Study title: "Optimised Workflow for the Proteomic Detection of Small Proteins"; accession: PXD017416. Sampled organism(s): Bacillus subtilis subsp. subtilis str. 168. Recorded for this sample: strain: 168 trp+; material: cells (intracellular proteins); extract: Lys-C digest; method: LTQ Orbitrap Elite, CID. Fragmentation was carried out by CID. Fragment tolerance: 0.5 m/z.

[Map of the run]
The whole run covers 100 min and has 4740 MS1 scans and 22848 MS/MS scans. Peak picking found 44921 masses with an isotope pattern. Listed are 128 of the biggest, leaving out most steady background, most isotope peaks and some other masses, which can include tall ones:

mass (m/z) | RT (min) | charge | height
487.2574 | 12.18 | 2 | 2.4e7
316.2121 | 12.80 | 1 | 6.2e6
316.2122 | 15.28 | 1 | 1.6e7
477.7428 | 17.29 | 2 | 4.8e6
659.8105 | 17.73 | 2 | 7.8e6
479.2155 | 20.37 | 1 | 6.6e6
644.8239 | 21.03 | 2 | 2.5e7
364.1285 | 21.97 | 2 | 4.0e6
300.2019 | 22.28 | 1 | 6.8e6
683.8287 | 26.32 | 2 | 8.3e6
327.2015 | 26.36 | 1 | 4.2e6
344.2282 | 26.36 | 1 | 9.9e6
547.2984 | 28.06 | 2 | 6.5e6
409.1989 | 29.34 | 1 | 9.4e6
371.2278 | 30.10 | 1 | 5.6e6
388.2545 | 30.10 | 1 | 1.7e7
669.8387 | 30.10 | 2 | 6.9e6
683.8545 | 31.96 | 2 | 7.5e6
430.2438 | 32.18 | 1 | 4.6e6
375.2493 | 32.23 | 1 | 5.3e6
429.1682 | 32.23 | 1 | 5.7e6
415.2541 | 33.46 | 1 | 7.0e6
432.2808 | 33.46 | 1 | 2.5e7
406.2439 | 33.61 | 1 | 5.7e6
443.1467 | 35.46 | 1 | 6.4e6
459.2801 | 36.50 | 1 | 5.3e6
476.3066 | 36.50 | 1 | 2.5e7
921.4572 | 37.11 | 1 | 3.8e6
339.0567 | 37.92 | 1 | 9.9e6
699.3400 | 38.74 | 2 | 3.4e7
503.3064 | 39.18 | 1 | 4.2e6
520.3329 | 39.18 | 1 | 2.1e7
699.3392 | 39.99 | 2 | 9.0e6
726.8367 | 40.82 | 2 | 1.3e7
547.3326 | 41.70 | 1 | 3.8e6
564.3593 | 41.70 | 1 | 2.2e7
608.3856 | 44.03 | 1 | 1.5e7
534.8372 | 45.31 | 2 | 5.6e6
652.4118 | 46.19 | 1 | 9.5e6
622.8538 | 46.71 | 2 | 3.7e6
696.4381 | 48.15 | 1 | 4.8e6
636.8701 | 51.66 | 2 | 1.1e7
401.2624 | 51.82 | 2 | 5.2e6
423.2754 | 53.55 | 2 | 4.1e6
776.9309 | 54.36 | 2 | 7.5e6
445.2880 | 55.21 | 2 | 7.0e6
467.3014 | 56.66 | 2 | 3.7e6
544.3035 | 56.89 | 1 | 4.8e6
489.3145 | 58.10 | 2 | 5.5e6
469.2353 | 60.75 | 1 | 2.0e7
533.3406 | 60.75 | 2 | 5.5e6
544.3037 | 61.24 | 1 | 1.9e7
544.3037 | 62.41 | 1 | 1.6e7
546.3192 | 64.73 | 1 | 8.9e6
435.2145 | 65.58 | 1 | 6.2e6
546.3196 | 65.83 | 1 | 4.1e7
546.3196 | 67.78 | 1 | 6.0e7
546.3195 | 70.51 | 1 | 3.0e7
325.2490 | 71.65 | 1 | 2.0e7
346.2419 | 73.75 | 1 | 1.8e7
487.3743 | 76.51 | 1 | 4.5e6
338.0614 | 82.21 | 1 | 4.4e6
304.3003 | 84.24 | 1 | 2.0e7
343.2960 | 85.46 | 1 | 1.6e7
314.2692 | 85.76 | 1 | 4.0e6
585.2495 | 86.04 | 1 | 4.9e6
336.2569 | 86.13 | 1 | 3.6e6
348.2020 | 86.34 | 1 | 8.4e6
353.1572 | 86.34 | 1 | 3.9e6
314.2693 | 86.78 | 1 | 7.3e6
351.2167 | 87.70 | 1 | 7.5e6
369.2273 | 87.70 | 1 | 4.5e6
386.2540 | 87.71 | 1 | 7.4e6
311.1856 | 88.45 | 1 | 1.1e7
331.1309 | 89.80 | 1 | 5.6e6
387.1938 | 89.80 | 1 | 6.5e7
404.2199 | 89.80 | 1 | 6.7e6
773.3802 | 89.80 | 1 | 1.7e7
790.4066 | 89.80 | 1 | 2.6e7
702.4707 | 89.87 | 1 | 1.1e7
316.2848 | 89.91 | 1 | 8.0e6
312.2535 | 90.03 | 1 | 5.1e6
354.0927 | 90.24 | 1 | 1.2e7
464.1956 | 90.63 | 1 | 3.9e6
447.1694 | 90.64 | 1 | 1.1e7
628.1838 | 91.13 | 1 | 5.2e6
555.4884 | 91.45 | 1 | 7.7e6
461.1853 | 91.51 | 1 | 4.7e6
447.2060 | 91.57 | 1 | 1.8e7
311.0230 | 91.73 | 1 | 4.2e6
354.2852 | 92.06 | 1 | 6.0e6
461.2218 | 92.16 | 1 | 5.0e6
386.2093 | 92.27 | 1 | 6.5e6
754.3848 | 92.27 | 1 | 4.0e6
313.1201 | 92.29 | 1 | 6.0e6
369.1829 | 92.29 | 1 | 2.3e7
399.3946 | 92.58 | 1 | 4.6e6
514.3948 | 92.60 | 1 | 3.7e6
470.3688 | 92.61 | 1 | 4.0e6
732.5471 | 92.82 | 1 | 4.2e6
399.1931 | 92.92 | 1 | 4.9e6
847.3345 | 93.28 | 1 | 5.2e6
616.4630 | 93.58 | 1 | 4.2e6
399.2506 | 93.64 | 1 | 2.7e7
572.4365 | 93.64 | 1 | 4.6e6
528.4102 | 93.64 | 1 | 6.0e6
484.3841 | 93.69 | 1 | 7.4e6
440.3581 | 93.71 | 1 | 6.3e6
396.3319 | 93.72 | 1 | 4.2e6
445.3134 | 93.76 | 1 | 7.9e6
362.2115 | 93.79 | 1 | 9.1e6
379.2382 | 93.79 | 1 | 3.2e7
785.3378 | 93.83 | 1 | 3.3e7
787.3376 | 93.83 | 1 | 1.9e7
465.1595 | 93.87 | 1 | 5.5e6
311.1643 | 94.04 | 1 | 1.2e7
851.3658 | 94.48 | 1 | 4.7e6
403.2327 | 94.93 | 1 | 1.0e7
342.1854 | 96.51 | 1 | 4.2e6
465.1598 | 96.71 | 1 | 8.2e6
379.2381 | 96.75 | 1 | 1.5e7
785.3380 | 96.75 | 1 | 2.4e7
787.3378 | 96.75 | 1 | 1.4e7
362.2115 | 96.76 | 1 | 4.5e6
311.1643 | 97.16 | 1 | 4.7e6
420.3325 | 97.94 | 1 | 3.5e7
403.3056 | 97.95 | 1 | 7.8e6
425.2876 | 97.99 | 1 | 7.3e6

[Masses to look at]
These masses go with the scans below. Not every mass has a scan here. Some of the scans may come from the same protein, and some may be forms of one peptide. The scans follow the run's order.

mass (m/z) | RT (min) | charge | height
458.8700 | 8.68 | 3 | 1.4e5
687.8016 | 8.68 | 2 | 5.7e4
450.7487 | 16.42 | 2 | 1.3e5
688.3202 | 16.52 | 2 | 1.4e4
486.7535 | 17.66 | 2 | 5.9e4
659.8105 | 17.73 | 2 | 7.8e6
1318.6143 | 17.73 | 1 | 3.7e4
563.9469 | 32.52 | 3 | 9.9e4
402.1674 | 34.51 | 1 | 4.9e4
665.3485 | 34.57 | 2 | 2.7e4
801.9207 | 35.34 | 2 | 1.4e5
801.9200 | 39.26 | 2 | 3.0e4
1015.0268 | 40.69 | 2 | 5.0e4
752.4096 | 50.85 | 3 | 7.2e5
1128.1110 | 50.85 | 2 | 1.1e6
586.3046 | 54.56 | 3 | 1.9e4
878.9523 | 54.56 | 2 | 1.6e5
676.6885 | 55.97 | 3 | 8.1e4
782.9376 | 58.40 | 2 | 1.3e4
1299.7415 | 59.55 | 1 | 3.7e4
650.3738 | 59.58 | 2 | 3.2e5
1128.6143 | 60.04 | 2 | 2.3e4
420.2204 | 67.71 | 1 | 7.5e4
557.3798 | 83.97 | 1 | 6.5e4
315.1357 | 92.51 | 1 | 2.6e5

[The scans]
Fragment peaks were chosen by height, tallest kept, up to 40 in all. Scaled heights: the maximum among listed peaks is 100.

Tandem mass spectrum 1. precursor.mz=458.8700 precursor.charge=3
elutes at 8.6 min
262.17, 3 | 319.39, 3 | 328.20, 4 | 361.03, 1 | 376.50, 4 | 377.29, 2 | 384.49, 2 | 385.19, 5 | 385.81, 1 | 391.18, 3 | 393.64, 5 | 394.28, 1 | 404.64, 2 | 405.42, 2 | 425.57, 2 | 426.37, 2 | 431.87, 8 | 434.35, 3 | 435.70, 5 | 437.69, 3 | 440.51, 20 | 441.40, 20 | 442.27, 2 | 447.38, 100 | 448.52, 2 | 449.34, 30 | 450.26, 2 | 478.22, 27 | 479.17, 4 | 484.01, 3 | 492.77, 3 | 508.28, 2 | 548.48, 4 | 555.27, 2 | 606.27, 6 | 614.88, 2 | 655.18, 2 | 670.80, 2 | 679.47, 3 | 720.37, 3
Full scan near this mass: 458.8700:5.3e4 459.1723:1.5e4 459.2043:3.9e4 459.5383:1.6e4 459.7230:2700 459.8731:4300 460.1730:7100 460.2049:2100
Likeliest peptide: QHIEM[+15.9949]NQSEDK
Probability correct: 0.99
Protein: Uncharacterized protein YvfG (yvfG, P71066)
Interpreted peaks:
* 262.17 = y2 +DK
* 391.18 = y3 +E
* 478.22 = y4 +S
* 606.27 = y5 +Q
* 720.37 = y6 +N
* 434.35 = y7²⁺ +M[+15.9949]
* 508.28 = b4
* 328.20 = b5²⁺ +M[+15.9949]
* 385.19 = b6²⁺ +N
* 449.34 = b7²⁺ +Q
* 492.77 = b8²⁺ +S
* 440.51 = b7-H2O²⁺ or b7-NH3²⁺
* 479.17 = y4 isotope

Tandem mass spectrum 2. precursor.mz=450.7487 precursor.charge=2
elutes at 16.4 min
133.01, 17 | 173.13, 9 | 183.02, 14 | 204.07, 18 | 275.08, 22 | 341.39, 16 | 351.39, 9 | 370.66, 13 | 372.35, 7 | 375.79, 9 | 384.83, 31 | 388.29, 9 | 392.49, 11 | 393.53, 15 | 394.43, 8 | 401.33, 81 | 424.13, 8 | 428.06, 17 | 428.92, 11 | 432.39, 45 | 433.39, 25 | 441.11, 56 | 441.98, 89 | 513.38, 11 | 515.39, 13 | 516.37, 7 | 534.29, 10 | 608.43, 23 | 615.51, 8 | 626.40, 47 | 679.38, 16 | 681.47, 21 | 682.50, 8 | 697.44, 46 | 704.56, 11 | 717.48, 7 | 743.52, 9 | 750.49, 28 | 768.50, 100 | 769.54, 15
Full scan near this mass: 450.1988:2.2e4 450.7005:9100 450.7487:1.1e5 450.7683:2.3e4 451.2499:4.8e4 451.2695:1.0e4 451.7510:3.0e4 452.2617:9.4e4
Likeliest peptide: ERVGAIAAN
Probability correct: 0.99
Protein: Large ribosomal subunit protein uL6 (rplF, P46898)
Interpreted peaks:
* 133.01 = y1 +N
* 204.07 = y2 +A
* 275.08 = y3 +A
* 388.29 = y4 +I
* 615.51 = y7 +VGA
* 513.38 = b5
* 626.40 = b6 +I
* 697.44 = b7 +A
* 768.50 = b8 +A
* 384.83 = b8²⁺
* 424.13 = b4-H2O
* 608.43 = b6-H2O
* 679.38 = b7-H2O
* 750.49 = b8-H2O
* 441.98 = p-H2O²⁺
* 769.54 = b8 isotope

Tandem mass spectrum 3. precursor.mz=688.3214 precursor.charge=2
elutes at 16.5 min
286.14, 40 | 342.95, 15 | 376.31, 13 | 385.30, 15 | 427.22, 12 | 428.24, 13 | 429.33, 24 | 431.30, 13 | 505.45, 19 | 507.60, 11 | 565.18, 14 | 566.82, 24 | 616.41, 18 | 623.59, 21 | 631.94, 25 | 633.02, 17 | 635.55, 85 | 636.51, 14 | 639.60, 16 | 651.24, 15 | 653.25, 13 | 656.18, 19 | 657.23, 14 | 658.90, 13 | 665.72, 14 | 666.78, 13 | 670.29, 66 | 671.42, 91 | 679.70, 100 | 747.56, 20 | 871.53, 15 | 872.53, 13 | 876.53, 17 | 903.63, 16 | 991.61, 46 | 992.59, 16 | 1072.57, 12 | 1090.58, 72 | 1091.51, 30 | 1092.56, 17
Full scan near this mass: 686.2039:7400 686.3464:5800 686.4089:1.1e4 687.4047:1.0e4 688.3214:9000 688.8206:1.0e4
Likeliest peptide: ID[+57.0215]VDENQETAGK
Probability correct: 0.90
Protein: Thioredoxin (trxA, P14949)
Interpreted peaks:
* 376.31 = y4
* 505.45 = y5 +E
* 747.56 = y7 +NQ
* 876.53 = y8 +E
* 991.61 = y9 +D
* 1090.58 = y10 +V
* 631.94 = y11²⁺ +D[+57.0215]
* 286.14 = b2 +ID[+57.0215]
* 385.30 = b3 +V
* 871.53 = b7
* 616.41 = y6-NH3
* 1072.57 = y10-H2O
* 679.70 = p-H2O²⁺
* 992.59 = y9 isotope
* 1091.51 = y10 isotope

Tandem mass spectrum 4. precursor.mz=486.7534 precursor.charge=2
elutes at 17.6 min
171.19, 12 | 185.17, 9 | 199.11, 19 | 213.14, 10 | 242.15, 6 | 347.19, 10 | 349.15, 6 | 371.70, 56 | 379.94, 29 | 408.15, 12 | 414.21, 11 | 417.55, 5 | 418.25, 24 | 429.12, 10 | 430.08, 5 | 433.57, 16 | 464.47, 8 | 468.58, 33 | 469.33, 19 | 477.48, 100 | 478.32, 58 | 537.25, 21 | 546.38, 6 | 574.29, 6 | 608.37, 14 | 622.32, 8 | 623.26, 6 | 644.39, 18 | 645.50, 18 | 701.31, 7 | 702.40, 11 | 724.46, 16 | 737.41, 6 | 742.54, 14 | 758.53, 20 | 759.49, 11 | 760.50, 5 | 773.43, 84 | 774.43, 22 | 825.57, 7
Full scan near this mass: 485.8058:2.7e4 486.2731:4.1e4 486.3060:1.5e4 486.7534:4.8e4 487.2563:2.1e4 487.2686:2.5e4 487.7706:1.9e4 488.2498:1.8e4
Likeliest peptide: ETPNLAEAK
Probability correct: 0.99
Protein: Methylated-DNA--protein-cysteine methyltransferase, constitutive (ogt, P11742)
Interpreted peaks:
* 347.19 = y3 +EAK
* 418.25 = y4 +A
* 742.54 = y7 +PNL
* 371.70 = y7²⁺
* 724.46 = y7-H2O
* 825.57 = y8-H2O
* 213.14 = b2-H2O
* 537.25 = b5-H2O
* 608.37 = b6-H2O
* 737.41 = b7-H2O
* 477.48 = p-H2O²⁺

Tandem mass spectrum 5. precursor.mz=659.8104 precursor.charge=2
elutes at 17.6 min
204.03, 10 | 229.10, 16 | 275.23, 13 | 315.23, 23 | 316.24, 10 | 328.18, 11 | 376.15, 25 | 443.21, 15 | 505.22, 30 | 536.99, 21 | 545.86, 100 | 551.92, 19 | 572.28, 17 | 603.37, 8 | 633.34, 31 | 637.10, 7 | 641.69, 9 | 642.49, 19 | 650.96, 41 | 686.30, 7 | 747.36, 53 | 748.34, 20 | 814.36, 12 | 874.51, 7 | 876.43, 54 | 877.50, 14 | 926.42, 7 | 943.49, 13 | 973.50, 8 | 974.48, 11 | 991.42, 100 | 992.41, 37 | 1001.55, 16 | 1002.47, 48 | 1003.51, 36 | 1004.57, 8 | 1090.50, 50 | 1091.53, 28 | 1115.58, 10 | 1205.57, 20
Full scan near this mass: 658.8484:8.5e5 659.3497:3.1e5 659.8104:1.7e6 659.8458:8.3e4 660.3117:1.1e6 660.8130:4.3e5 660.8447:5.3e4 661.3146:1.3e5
Against scan 3, the neutral mass is about 57.02 Da lighter. Shared peaks include that scan's y4, y5, y7, y8, y9 and y10. Moved by the same mass, divided by the ion's charge: scan 3's b2 to 229.10, b3 to 328.18, b7 to 814.36, y11²⁺ to 603.37.
Likeliest peptide: IDVDENQETAGK
Probability correct: 0.99
Protein: Thioredoxin (trxA, P14949)
Interpreted peaks:
* 204.03 = y2 +GK
* 275.23 = y3 +A
* 376.15 = y4 +T
* 505.22 = y5 +E
* 633.34 = y6 +Q
* 747.36 = y7 +N
* 876.43 = y8 +E
* 991.42 = y9 +D
* 1090.50 = y10 +V
* 545.86 = y10²⁺
* 1205.57 = y11 +D
* 603.37 = y11²⁺
* 229.10 = b2 +ID
* 328.18 = b3 +V
* 443.21 = b4 +D
* 572.28 = b5 +E
* 686.30 = b6 +N
* 814.36 = b7 +Q
* 943.49 = b8 +E
* 1115.58 = b10 +TA
* 973.50 = y9-H2O
* 974.48 = y9-NH3
* 536.99 = y10-H2O²⁺
* 926.42 = b8-NH3
* 650.96 = p-H2O²⁺
* 748.34 = y7 isotope
* 877.50 = y8 isotope
* 992.41 = y9 isotope
* 1091.53 = y10 isotope

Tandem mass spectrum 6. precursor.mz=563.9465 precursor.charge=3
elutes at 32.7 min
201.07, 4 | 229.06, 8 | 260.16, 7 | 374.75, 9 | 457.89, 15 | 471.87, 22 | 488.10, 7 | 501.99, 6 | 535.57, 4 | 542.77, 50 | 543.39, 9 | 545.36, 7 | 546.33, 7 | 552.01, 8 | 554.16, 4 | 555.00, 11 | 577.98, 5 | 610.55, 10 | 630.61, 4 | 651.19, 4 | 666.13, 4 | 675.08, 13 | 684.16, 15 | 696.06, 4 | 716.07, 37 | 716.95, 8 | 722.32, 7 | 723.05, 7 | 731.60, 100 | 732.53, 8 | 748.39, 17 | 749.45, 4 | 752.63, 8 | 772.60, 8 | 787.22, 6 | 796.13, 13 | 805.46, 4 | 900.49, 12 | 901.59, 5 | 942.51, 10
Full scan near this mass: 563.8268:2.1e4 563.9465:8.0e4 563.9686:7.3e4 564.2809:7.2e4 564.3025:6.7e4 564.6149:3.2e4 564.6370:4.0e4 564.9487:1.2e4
Likeliest peptide: GELTRTFHPDM[+15.9949]EIK
Probability correct: 0.99
Protein: Large ribosomal subunit protein uL6 (rplF, P46898)
Interpreted peaks:
* 260.16 = y2 +IK
* 748.39 = y6
* 374.75 = y6²⁺
* 696.06 = y11²⁺
* 752.63 = y12²⁺ +L
* 805.46 = b7
* 942.51 = b8 +H
* 471.87 = b8²⁺
* 577.98 = b10²⁺ +PD
* 716.07 = b12²⁺ +M[+15.9949]E
* 772.60 = b13²⁺ +I
* 749.45 = y6 isotope

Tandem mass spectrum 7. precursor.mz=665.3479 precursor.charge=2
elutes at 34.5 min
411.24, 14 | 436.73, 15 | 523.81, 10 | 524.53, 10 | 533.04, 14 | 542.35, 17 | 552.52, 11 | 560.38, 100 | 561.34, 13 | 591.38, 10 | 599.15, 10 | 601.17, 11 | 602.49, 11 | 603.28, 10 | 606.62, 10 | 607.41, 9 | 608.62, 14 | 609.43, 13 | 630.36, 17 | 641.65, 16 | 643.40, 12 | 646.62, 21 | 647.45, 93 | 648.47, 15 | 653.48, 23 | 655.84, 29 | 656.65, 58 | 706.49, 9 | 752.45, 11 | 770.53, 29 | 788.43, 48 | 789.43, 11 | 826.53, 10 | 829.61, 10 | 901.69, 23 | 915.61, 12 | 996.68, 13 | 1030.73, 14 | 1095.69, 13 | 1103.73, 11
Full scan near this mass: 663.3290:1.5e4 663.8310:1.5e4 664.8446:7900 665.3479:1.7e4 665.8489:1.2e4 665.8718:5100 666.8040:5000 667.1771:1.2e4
Likeliest peptide: EGIEIEVPSQTK
Probability correct: 0.90
Protein: Large ribosomal subunit protein uL6 (rplF, P46898)
Interpreted peaks:
* 560.38 = y5
* 788.43 = y7 +EV
* 901.69 = y8 +I
* 1030.73 = y9 +E
* 601.17 = y11²⁺ +GI
* 542.35 = b5
* 770.53 = b7 +EV
* 411.24 = b4-H2O
* 653.48 = b6-H2O
* 752.45 = b7-H2O
* 656.65 = p-H2O²⁺
* 561.34 = y5 isotope
* 789.43 = y7 isotope

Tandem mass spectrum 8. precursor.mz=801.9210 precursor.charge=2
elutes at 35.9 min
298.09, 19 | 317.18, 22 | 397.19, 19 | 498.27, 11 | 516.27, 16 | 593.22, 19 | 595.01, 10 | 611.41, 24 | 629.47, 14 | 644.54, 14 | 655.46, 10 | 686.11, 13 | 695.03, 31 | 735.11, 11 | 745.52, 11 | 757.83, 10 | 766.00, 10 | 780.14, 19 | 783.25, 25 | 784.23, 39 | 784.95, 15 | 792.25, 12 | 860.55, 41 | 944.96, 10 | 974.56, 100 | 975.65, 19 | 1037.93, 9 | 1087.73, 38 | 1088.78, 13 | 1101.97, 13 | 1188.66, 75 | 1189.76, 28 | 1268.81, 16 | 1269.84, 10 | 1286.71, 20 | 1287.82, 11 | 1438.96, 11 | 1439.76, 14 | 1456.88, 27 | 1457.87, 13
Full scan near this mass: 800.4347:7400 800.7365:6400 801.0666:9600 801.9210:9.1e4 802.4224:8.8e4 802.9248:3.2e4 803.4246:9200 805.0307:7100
Likeliest peptide: DVTVTLNDNNTVAVK
Probability correct: 0.99
Protein: Large ribosomal subunit protein uL6 (rplF, P46898)
Interpreted peaks:
* 317.18 = y3 +AVK
* 745.52 = y7
* 860.55 = y8 +D
* 974.56 = y9 +N
* 1087.73 = y10 +L
* 1188.66 = y11 +T
* 595.01 = y11²⁺
* 644.54 = y12²⁺ +V
* 695.03 = y13²⁺ +T
* 516.27 = b5
* 629.47 = b6 +L
* 1286.71 = b12
* 1456.88 = b14 +AV
* 686.11 = y13-H2O²⁺
* 298.09 = b3-H2O
* 397.19 = b4-H2O
* 498.27 = b5-H2O
* 611.41 = b6-H2O
* 1439.76 = b14-NH3
* 975.65 = y9 isotope
* 1088.78 = y10 isotope
* 1189.76 = y11 isotope
* 1457.87 = b14 isotope

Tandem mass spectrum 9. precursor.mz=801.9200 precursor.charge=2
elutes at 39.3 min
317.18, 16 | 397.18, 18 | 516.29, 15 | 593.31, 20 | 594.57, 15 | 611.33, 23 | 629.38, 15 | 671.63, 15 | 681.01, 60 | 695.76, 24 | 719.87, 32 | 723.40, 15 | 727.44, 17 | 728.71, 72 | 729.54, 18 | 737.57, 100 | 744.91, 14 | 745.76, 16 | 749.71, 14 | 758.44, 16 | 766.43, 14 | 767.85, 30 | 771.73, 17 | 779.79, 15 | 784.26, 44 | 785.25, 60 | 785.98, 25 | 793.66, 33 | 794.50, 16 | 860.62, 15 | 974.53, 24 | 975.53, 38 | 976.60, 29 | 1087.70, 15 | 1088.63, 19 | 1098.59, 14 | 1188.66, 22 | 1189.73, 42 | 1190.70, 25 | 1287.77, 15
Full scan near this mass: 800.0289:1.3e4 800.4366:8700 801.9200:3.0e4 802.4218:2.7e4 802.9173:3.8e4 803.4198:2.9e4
Same precursor as scan 8, but 3 min later. The peaks in common include scan 8's b5, b6, y3, y8, y9, y10 and y11.
Likeliest peptide: DVTVTLNDNNTVAVK
Probability correct: 0.99
Protein: Large ribosomal subunit protein uL6 (rplF, P46898)
Interpreted peaks:
* 317.18 = y3 +AVK
* 860.62 = y8
* 974.53 = y9 +N
* 1087.70 = y10 +L
* 1188.66 = y11 +T
* 1287.77 = y12 +V
* 516.29 = b5
* 629.38 = b6 +L
* 727.44 = y7-H2O
* 397.18 = b4-H2O
* 611.33 = b6-H2O

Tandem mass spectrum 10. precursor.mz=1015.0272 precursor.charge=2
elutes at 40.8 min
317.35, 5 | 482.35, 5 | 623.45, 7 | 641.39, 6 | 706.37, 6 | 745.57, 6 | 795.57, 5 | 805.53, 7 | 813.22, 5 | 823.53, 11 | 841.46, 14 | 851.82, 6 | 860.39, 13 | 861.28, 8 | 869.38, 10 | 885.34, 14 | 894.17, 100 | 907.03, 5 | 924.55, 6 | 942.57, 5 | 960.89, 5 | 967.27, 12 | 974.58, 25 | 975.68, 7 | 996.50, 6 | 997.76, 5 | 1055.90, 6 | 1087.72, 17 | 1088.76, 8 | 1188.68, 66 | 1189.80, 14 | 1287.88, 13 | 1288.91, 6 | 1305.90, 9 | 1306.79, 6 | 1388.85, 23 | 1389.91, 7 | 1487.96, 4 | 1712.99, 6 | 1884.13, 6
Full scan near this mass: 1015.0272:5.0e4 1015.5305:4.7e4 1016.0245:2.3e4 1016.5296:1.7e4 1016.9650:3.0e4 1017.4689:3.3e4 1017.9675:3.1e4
Compared with scan 8, this peptide measures about 426.21 Da heavier. The peaks in common include scan 8's y3, y7, y8, y9, y10 and y11. Shifted by that mass: scan 8's b5 to 942.57 (b9 here), b12 to 1712.99 (b16 here).
Likeliest peptide: EIPSDVTVTLNDNNTVAVK
Probability correct: 0.99
Protein: Large ribosomal subunit protein uL6 (rplF, P46898)
Interpreted peaks:
* 317.35 = y3 +AVK
* 745.57 = y7
* 860.39 = y8 +D
* 974.58 = y9 +N
* 1087.72 = y10 +L
* 1188.68 = y11 +T
* 1287.88 = y12 +V
* 1388.85 = y13 +T
* 1487.96 = y14 +V
* 894.17 = y17²⁺ +PSD
* 641.39 = b6
* 841.46 = b8 +TV
* 942.57 = b9 +T
* 1712.99 = b16
* 885.34 = y17-H2O²⁺
* 623.45 = b6-H2O
* 823.53 = b8-H2O
* 924.55 = b9-H2O
* 861.28 = y8 isotope
* 975.68 = y9 isotope
* 1088.76 = y10 isotope
* 1189.80 = y11 isotope
* 1288.91 = y12 isotope
* 1389.91 = y13 isotope

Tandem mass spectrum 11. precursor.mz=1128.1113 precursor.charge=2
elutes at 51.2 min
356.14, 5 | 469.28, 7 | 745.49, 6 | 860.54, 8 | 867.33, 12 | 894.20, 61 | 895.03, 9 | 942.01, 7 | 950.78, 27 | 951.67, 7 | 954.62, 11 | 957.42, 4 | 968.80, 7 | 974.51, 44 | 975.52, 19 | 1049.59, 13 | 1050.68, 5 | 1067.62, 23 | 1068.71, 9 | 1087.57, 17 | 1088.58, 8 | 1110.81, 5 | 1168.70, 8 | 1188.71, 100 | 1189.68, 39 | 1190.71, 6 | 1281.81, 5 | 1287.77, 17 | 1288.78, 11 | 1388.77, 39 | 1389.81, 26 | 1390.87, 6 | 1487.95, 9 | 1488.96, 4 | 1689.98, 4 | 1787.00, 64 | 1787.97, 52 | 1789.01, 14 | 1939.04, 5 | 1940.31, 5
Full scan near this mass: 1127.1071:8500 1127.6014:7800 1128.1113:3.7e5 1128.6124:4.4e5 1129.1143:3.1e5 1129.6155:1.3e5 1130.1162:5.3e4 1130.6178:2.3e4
Against scan 10, this peptide measures about 226.17 Da heavier. Recurring here: that scan's y8, y9, y10, y11, y12, y13, y14 and y17²⁺. Moved by the same mass: that scan's b6 to 867.33 (b8 here), b8 to 1067.62 (b10 here), b9 to 1168.70 (b11 here), b16 to 1939.04 (b18 here).
Likeliest peptide: LLEIPSDVTVTLNDNNTVAVK
Probability correct: 0.99
Protein: Large ribosomal subunit protein uL6 (rplF, P46898)
Interpreted peaks:
* 745.49 = y7
* 860.54 = y8 +D
* 974.51 = y9 +N
* 1087.57 = y10 +L
* 1188.71 = y11 +T
* 1287.77 = y12 +V
* 1388.77 = y13 +T
* 1487.95 = y14 +V
* 1689.98 = y16 +SD
* 1787.00 = y17 +P
* 894.20 = y17²⁺
* 950.78 = y18²⁺ +I
* 356.14 = b3 +LLE
* 469.28 = b4 +I
* 867.33 = b8
* 1067.62 = b10 +TV
* 1168.70 = b11 +T
* 1281.81 = b12 +L
* 1939.04 = b18
* 957.42 = y9-NH3
* 1049.59 = b10-H2O
* 975.52 = y9 isotope
* 1050.68 = b10-H2O isotope
* 1068.71 = b10 isotope
* 1088.58 = y10 isotope
* 1189.68 = y11 isotope
* 1288.78 = y12 isotope
* 1389.81 = y13 isotope
* 1488.96 = y14 isotope
* 1787.97 = y17 isotope

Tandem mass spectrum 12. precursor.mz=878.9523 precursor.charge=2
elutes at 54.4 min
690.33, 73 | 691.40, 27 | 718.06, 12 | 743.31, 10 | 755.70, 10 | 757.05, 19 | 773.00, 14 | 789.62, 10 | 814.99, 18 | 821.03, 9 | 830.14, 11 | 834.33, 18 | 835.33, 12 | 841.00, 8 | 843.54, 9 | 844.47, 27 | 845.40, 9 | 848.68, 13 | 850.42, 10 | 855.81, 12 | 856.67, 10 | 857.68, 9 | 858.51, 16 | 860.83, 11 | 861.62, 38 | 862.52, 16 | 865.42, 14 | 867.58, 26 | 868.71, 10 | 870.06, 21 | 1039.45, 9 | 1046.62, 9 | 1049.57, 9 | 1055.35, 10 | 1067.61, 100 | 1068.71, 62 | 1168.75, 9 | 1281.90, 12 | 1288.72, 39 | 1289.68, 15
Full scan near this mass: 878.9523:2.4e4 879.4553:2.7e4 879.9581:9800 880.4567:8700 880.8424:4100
Compared with scan 11, this peptide measures about 498.32 Da lighter. Shared peaks include scan 11's b8, b10, b11 and b12. Moved by the same mass: that scan's y11 to 690.33 (y6 here), y12 to 789.62 (y7 here), y17 to 1288.72 (y12 here).
Likeliest peptide: LLEIPSDVTVTLNDNN
Probability correct: 0.90
Protein: Large ribosomal subunit protein uL6 (rplF, P46898)
Interpreted peaks:
* 690.33 = y6
* 789.62 = y7 +V
* 1288.72 = y12
* 867.58 = b8
* 1067.61 = b10 +TV
* 1168.75 = b11 +T
* 1281.90 = b12 +L
* 870.06 = p-H2O²⁺
* 691.40 = y6 isotope
* 868.71 = b8 isotope
* 1068.71 = b10 isotope
* 1289.68 = y12 isotope

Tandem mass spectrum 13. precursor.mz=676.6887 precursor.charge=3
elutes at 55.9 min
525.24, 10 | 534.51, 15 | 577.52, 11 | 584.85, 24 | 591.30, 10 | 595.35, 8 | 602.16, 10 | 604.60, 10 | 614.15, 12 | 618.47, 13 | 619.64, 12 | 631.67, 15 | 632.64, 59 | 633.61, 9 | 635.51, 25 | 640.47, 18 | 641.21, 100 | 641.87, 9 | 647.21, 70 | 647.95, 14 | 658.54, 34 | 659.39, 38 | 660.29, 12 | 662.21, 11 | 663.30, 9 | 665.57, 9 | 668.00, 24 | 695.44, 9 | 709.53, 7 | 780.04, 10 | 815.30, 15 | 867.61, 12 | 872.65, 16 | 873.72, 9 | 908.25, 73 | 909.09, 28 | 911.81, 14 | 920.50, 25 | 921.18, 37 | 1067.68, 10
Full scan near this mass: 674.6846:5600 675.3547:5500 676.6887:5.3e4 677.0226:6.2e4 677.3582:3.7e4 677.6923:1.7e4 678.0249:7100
Likeliest peptide: LLEIPSDVTVTLNDNNTVA
Probability correct: 0.60
Protein: Large ribosomal subunit protein uL6 (rplF, P46898), if the peptide is right
Interpreted peaks:
* 867.61 = b8
* 1067.68 = b10 +TV
* 534.51 = b10²⁺
* 584.85 = b11²⁺ +T
* 641.21 = b12²⁺ +L
* 920.50 = b17²⁺
* 632.64 = b12-H2O²⁺

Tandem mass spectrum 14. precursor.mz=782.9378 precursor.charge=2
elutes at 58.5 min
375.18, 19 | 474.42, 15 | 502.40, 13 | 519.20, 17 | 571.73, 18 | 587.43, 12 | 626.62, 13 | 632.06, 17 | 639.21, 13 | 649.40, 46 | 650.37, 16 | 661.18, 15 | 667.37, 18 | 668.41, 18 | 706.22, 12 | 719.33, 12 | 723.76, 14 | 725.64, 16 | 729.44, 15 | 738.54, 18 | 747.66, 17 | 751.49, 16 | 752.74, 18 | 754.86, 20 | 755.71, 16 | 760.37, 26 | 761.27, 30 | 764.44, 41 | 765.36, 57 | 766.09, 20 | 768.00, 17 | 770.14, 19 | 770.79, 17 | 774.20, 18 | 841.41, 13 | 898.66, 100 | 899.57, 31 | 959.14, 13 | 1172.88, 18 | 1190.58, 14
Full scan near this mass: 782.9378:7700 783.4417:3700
Likeliest peptide: YGVM[+15.9949]SIPTLLVLKD
Probability correct: 0.60
Protein: Thioredoxin (trxA, P14949), if the peptide is right
Interpreted peaks:
* 375.18 = y3 +LKD
* 474.42 = y4 +V
* 587.43 = y5 +L
* 898.66 = y8 +PTL
* 667.37 = b6
* 764.44 = b7 +P
* 1190.58 = b11
* 649.40 = b6-H2O
* 774.20 = p-H2O²⁺
* 650.37 = b6-H2O isotope
* 899.57 = y8 isotope

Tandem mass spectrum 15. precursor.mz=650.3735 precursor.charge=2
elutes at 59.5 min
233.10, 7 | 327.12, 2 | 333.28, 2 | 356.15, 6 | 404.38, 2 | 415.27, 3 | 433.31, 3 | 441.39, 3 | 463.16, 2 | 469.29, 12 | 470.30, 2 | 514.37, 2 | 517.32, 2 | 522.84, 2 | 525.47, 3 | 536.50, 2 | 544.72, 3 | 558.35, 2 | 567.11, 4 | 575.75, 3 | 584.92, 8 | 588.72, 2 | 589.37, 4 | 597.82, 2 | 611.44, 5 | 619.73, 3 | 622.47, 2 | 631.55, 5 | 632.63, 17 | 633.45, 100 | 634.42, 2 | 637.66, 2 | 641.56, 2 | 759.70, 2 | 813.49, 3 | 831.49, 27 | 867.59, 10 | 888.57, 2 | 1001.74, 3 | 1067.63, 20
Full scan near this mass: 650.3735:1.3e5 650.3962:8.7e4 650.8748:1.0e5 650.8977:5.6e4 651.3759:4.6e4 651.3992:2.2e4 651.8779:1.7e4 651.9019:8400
Compared with scan 12, this peptide measures about 457.16 Da lighter. Shared peaks include scan 12's b8 and b10. Shifted by that mass: that scan's y6 to 233.10 (y2 here), y12 to 831.49 (y8 here).
Likeliest peptide: LLEIPSDVTVTL
Probability correct: 0.85
Protein: Large ribosomal subunit protein uL6 (rplF, P46898)
Interpreted peaks:
* 233.10 = y2 +TL
* 433.31 = y4 +TV
* 831.49 = y8
* 356.15 = b3 +LLE
* 469.29 = b4 +I
* 867.59 = b8
* 1067.63 = b10 +TV
* 415.27 = y4-H2O
* 514.37 = y5-H2O
* 813.49 = y8-H2O
* 441.39 = a4
* 641.56 = p-H2O²⁺
* 470.30 = b4 isotope

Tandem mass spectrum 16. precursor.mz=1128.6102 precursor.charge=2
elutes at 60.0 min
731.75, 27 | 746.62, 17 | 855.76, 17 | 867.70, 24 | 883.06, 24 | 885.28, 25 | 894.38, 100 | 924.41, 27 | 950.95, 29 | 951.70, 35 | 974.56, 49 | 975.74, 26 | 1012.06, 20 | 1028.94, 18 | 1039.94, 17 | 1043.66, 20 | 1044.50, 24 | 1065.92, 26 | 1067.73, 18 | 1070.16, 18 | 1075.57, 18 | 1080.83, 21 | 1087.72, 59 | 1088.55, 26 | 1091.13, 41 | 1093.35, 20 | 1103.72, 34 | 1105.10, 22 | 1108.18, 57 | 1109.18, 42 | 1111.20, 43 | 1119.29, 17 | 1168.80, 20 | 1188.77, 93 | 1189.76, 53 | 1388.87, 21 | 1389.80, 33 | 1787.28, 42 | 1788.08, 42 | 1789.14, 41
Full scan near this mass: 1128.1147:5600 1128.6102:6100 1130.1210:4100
Likeliest peptide: LLEIPSDVTVTLNDNNTVAVK with an M+1 precursor
Probability correct: 0.45
Could also be: LLEIPSDVTVTLNDNN[+0.9840]TVAVK, probability 0.15; LLEIPSDVTVTLNDN[+0.9840]NTVAVK, probability 0.15; LLEIPSDVTVTLN[+0.9840]DNNTVAVK, probability 0.05
Protein: Large ribosomal subunit protein uL6 (rplF, P46898), if the peptide is right
Interpreted peaks for the first candidate:
* 974.56 = y9
* 1087.72 = y10 +L
* 1188.77 = y11 +T
* 1388.87 = y13 +TV
* 1787.28 = y17
* 894.38 = y17²⁺
* 950.95 = y18²⁺ +I
* 867.70 = b8
* 1067.73 = b10 +TV
* 1168.80 = b11 +T
* 885.28 = y17-H2O²⁺
* 1119.29 = p-H2O²⁺
* 975.74 = y9 isotope
* 1088.55 = y10 isotope
* 1189.76 = y11 isotope
* 1788.08 = y17 isotope

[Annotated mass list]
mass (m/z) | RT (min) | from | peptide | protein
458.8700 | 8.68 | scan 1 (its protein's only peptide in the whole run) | QHIEM[+15.9949]NQSEDK | yvfG (rests on one peptide)
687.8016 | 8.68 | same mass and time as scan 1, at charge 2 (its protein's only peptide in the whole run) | QHIEM[+15.9949]NQSEDK | yvfG (rests on one peptide)
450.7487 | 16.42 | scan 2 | ERVGAIAAN | rplF
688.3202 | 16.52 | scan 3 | ID[+57.0215]VDENQETAGK | trxA
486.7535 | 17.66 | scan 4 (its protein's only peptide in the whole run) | ETPNLAEAK | ogt (rests on one peptide)
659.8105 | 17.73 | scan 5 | IDVDENQETAGK | trxA
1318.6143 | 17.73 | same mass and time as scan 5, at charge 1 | IDVDENQETAGK | trxA
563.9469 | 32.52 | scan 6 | GELTRTFHPDM[+15.9949]EIK | rplF
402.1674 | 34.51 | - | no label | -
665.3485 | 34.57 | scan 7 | EGIEIEVPSQTK | rplF
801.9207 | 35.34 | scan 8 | DVTVTLNDNNTVAVK | rplF
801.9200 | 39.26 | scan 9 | DVTVTLNDNNTVAVK | rplF
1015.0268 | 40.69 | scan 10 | EIPSDVTVTLNDNNTVAVK | rplF
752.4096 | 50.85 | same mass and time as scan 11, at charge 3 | LLEIPSDVTVTLNDNNTVAVK | rplF
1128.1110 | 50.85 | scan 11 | LLEIPSDVTVTLNDNNTVAVK | rplF
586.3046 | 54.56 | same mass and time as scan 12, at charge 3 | LLEIPSDVTVTLNDNN | rplF
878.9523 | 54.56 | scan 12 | LLEIPSDVTVTLNDNN | rplF
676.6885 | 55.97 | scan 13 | LLEIPSDVTVTLNDNNTVA (uncertain) | rplF, if the peptide is right
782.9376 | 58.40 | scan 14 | YGVM[+15.9949]SIPTLLVLKD (uncertain) | trxA, if the peptide is right
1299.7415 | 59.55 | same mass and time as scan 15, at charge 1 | LLEIPSDVTVTL | rplF
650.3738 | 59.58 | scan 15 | LLEIPSDVTVTL | rplF
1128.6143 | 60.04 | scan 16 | LLEIPSDVTVTLNDNNTVAVK with an M+1 precursor (only a guess) | rplF, if the peptide is right
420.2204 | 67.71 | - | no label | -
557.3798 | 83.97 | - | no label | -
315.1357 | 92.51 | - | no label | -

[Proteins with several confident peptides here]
- Scans 2, 6, 7, 8, 9, 10, 11, 12 and 15: 8 peptides of Large ribosomal subunit protein uL6 (rplF, P46898). These scans cover residues 8-28, 32-45, 120-131 and 140-148 of its 179 residues. Scans 13 and 16 may belong here too.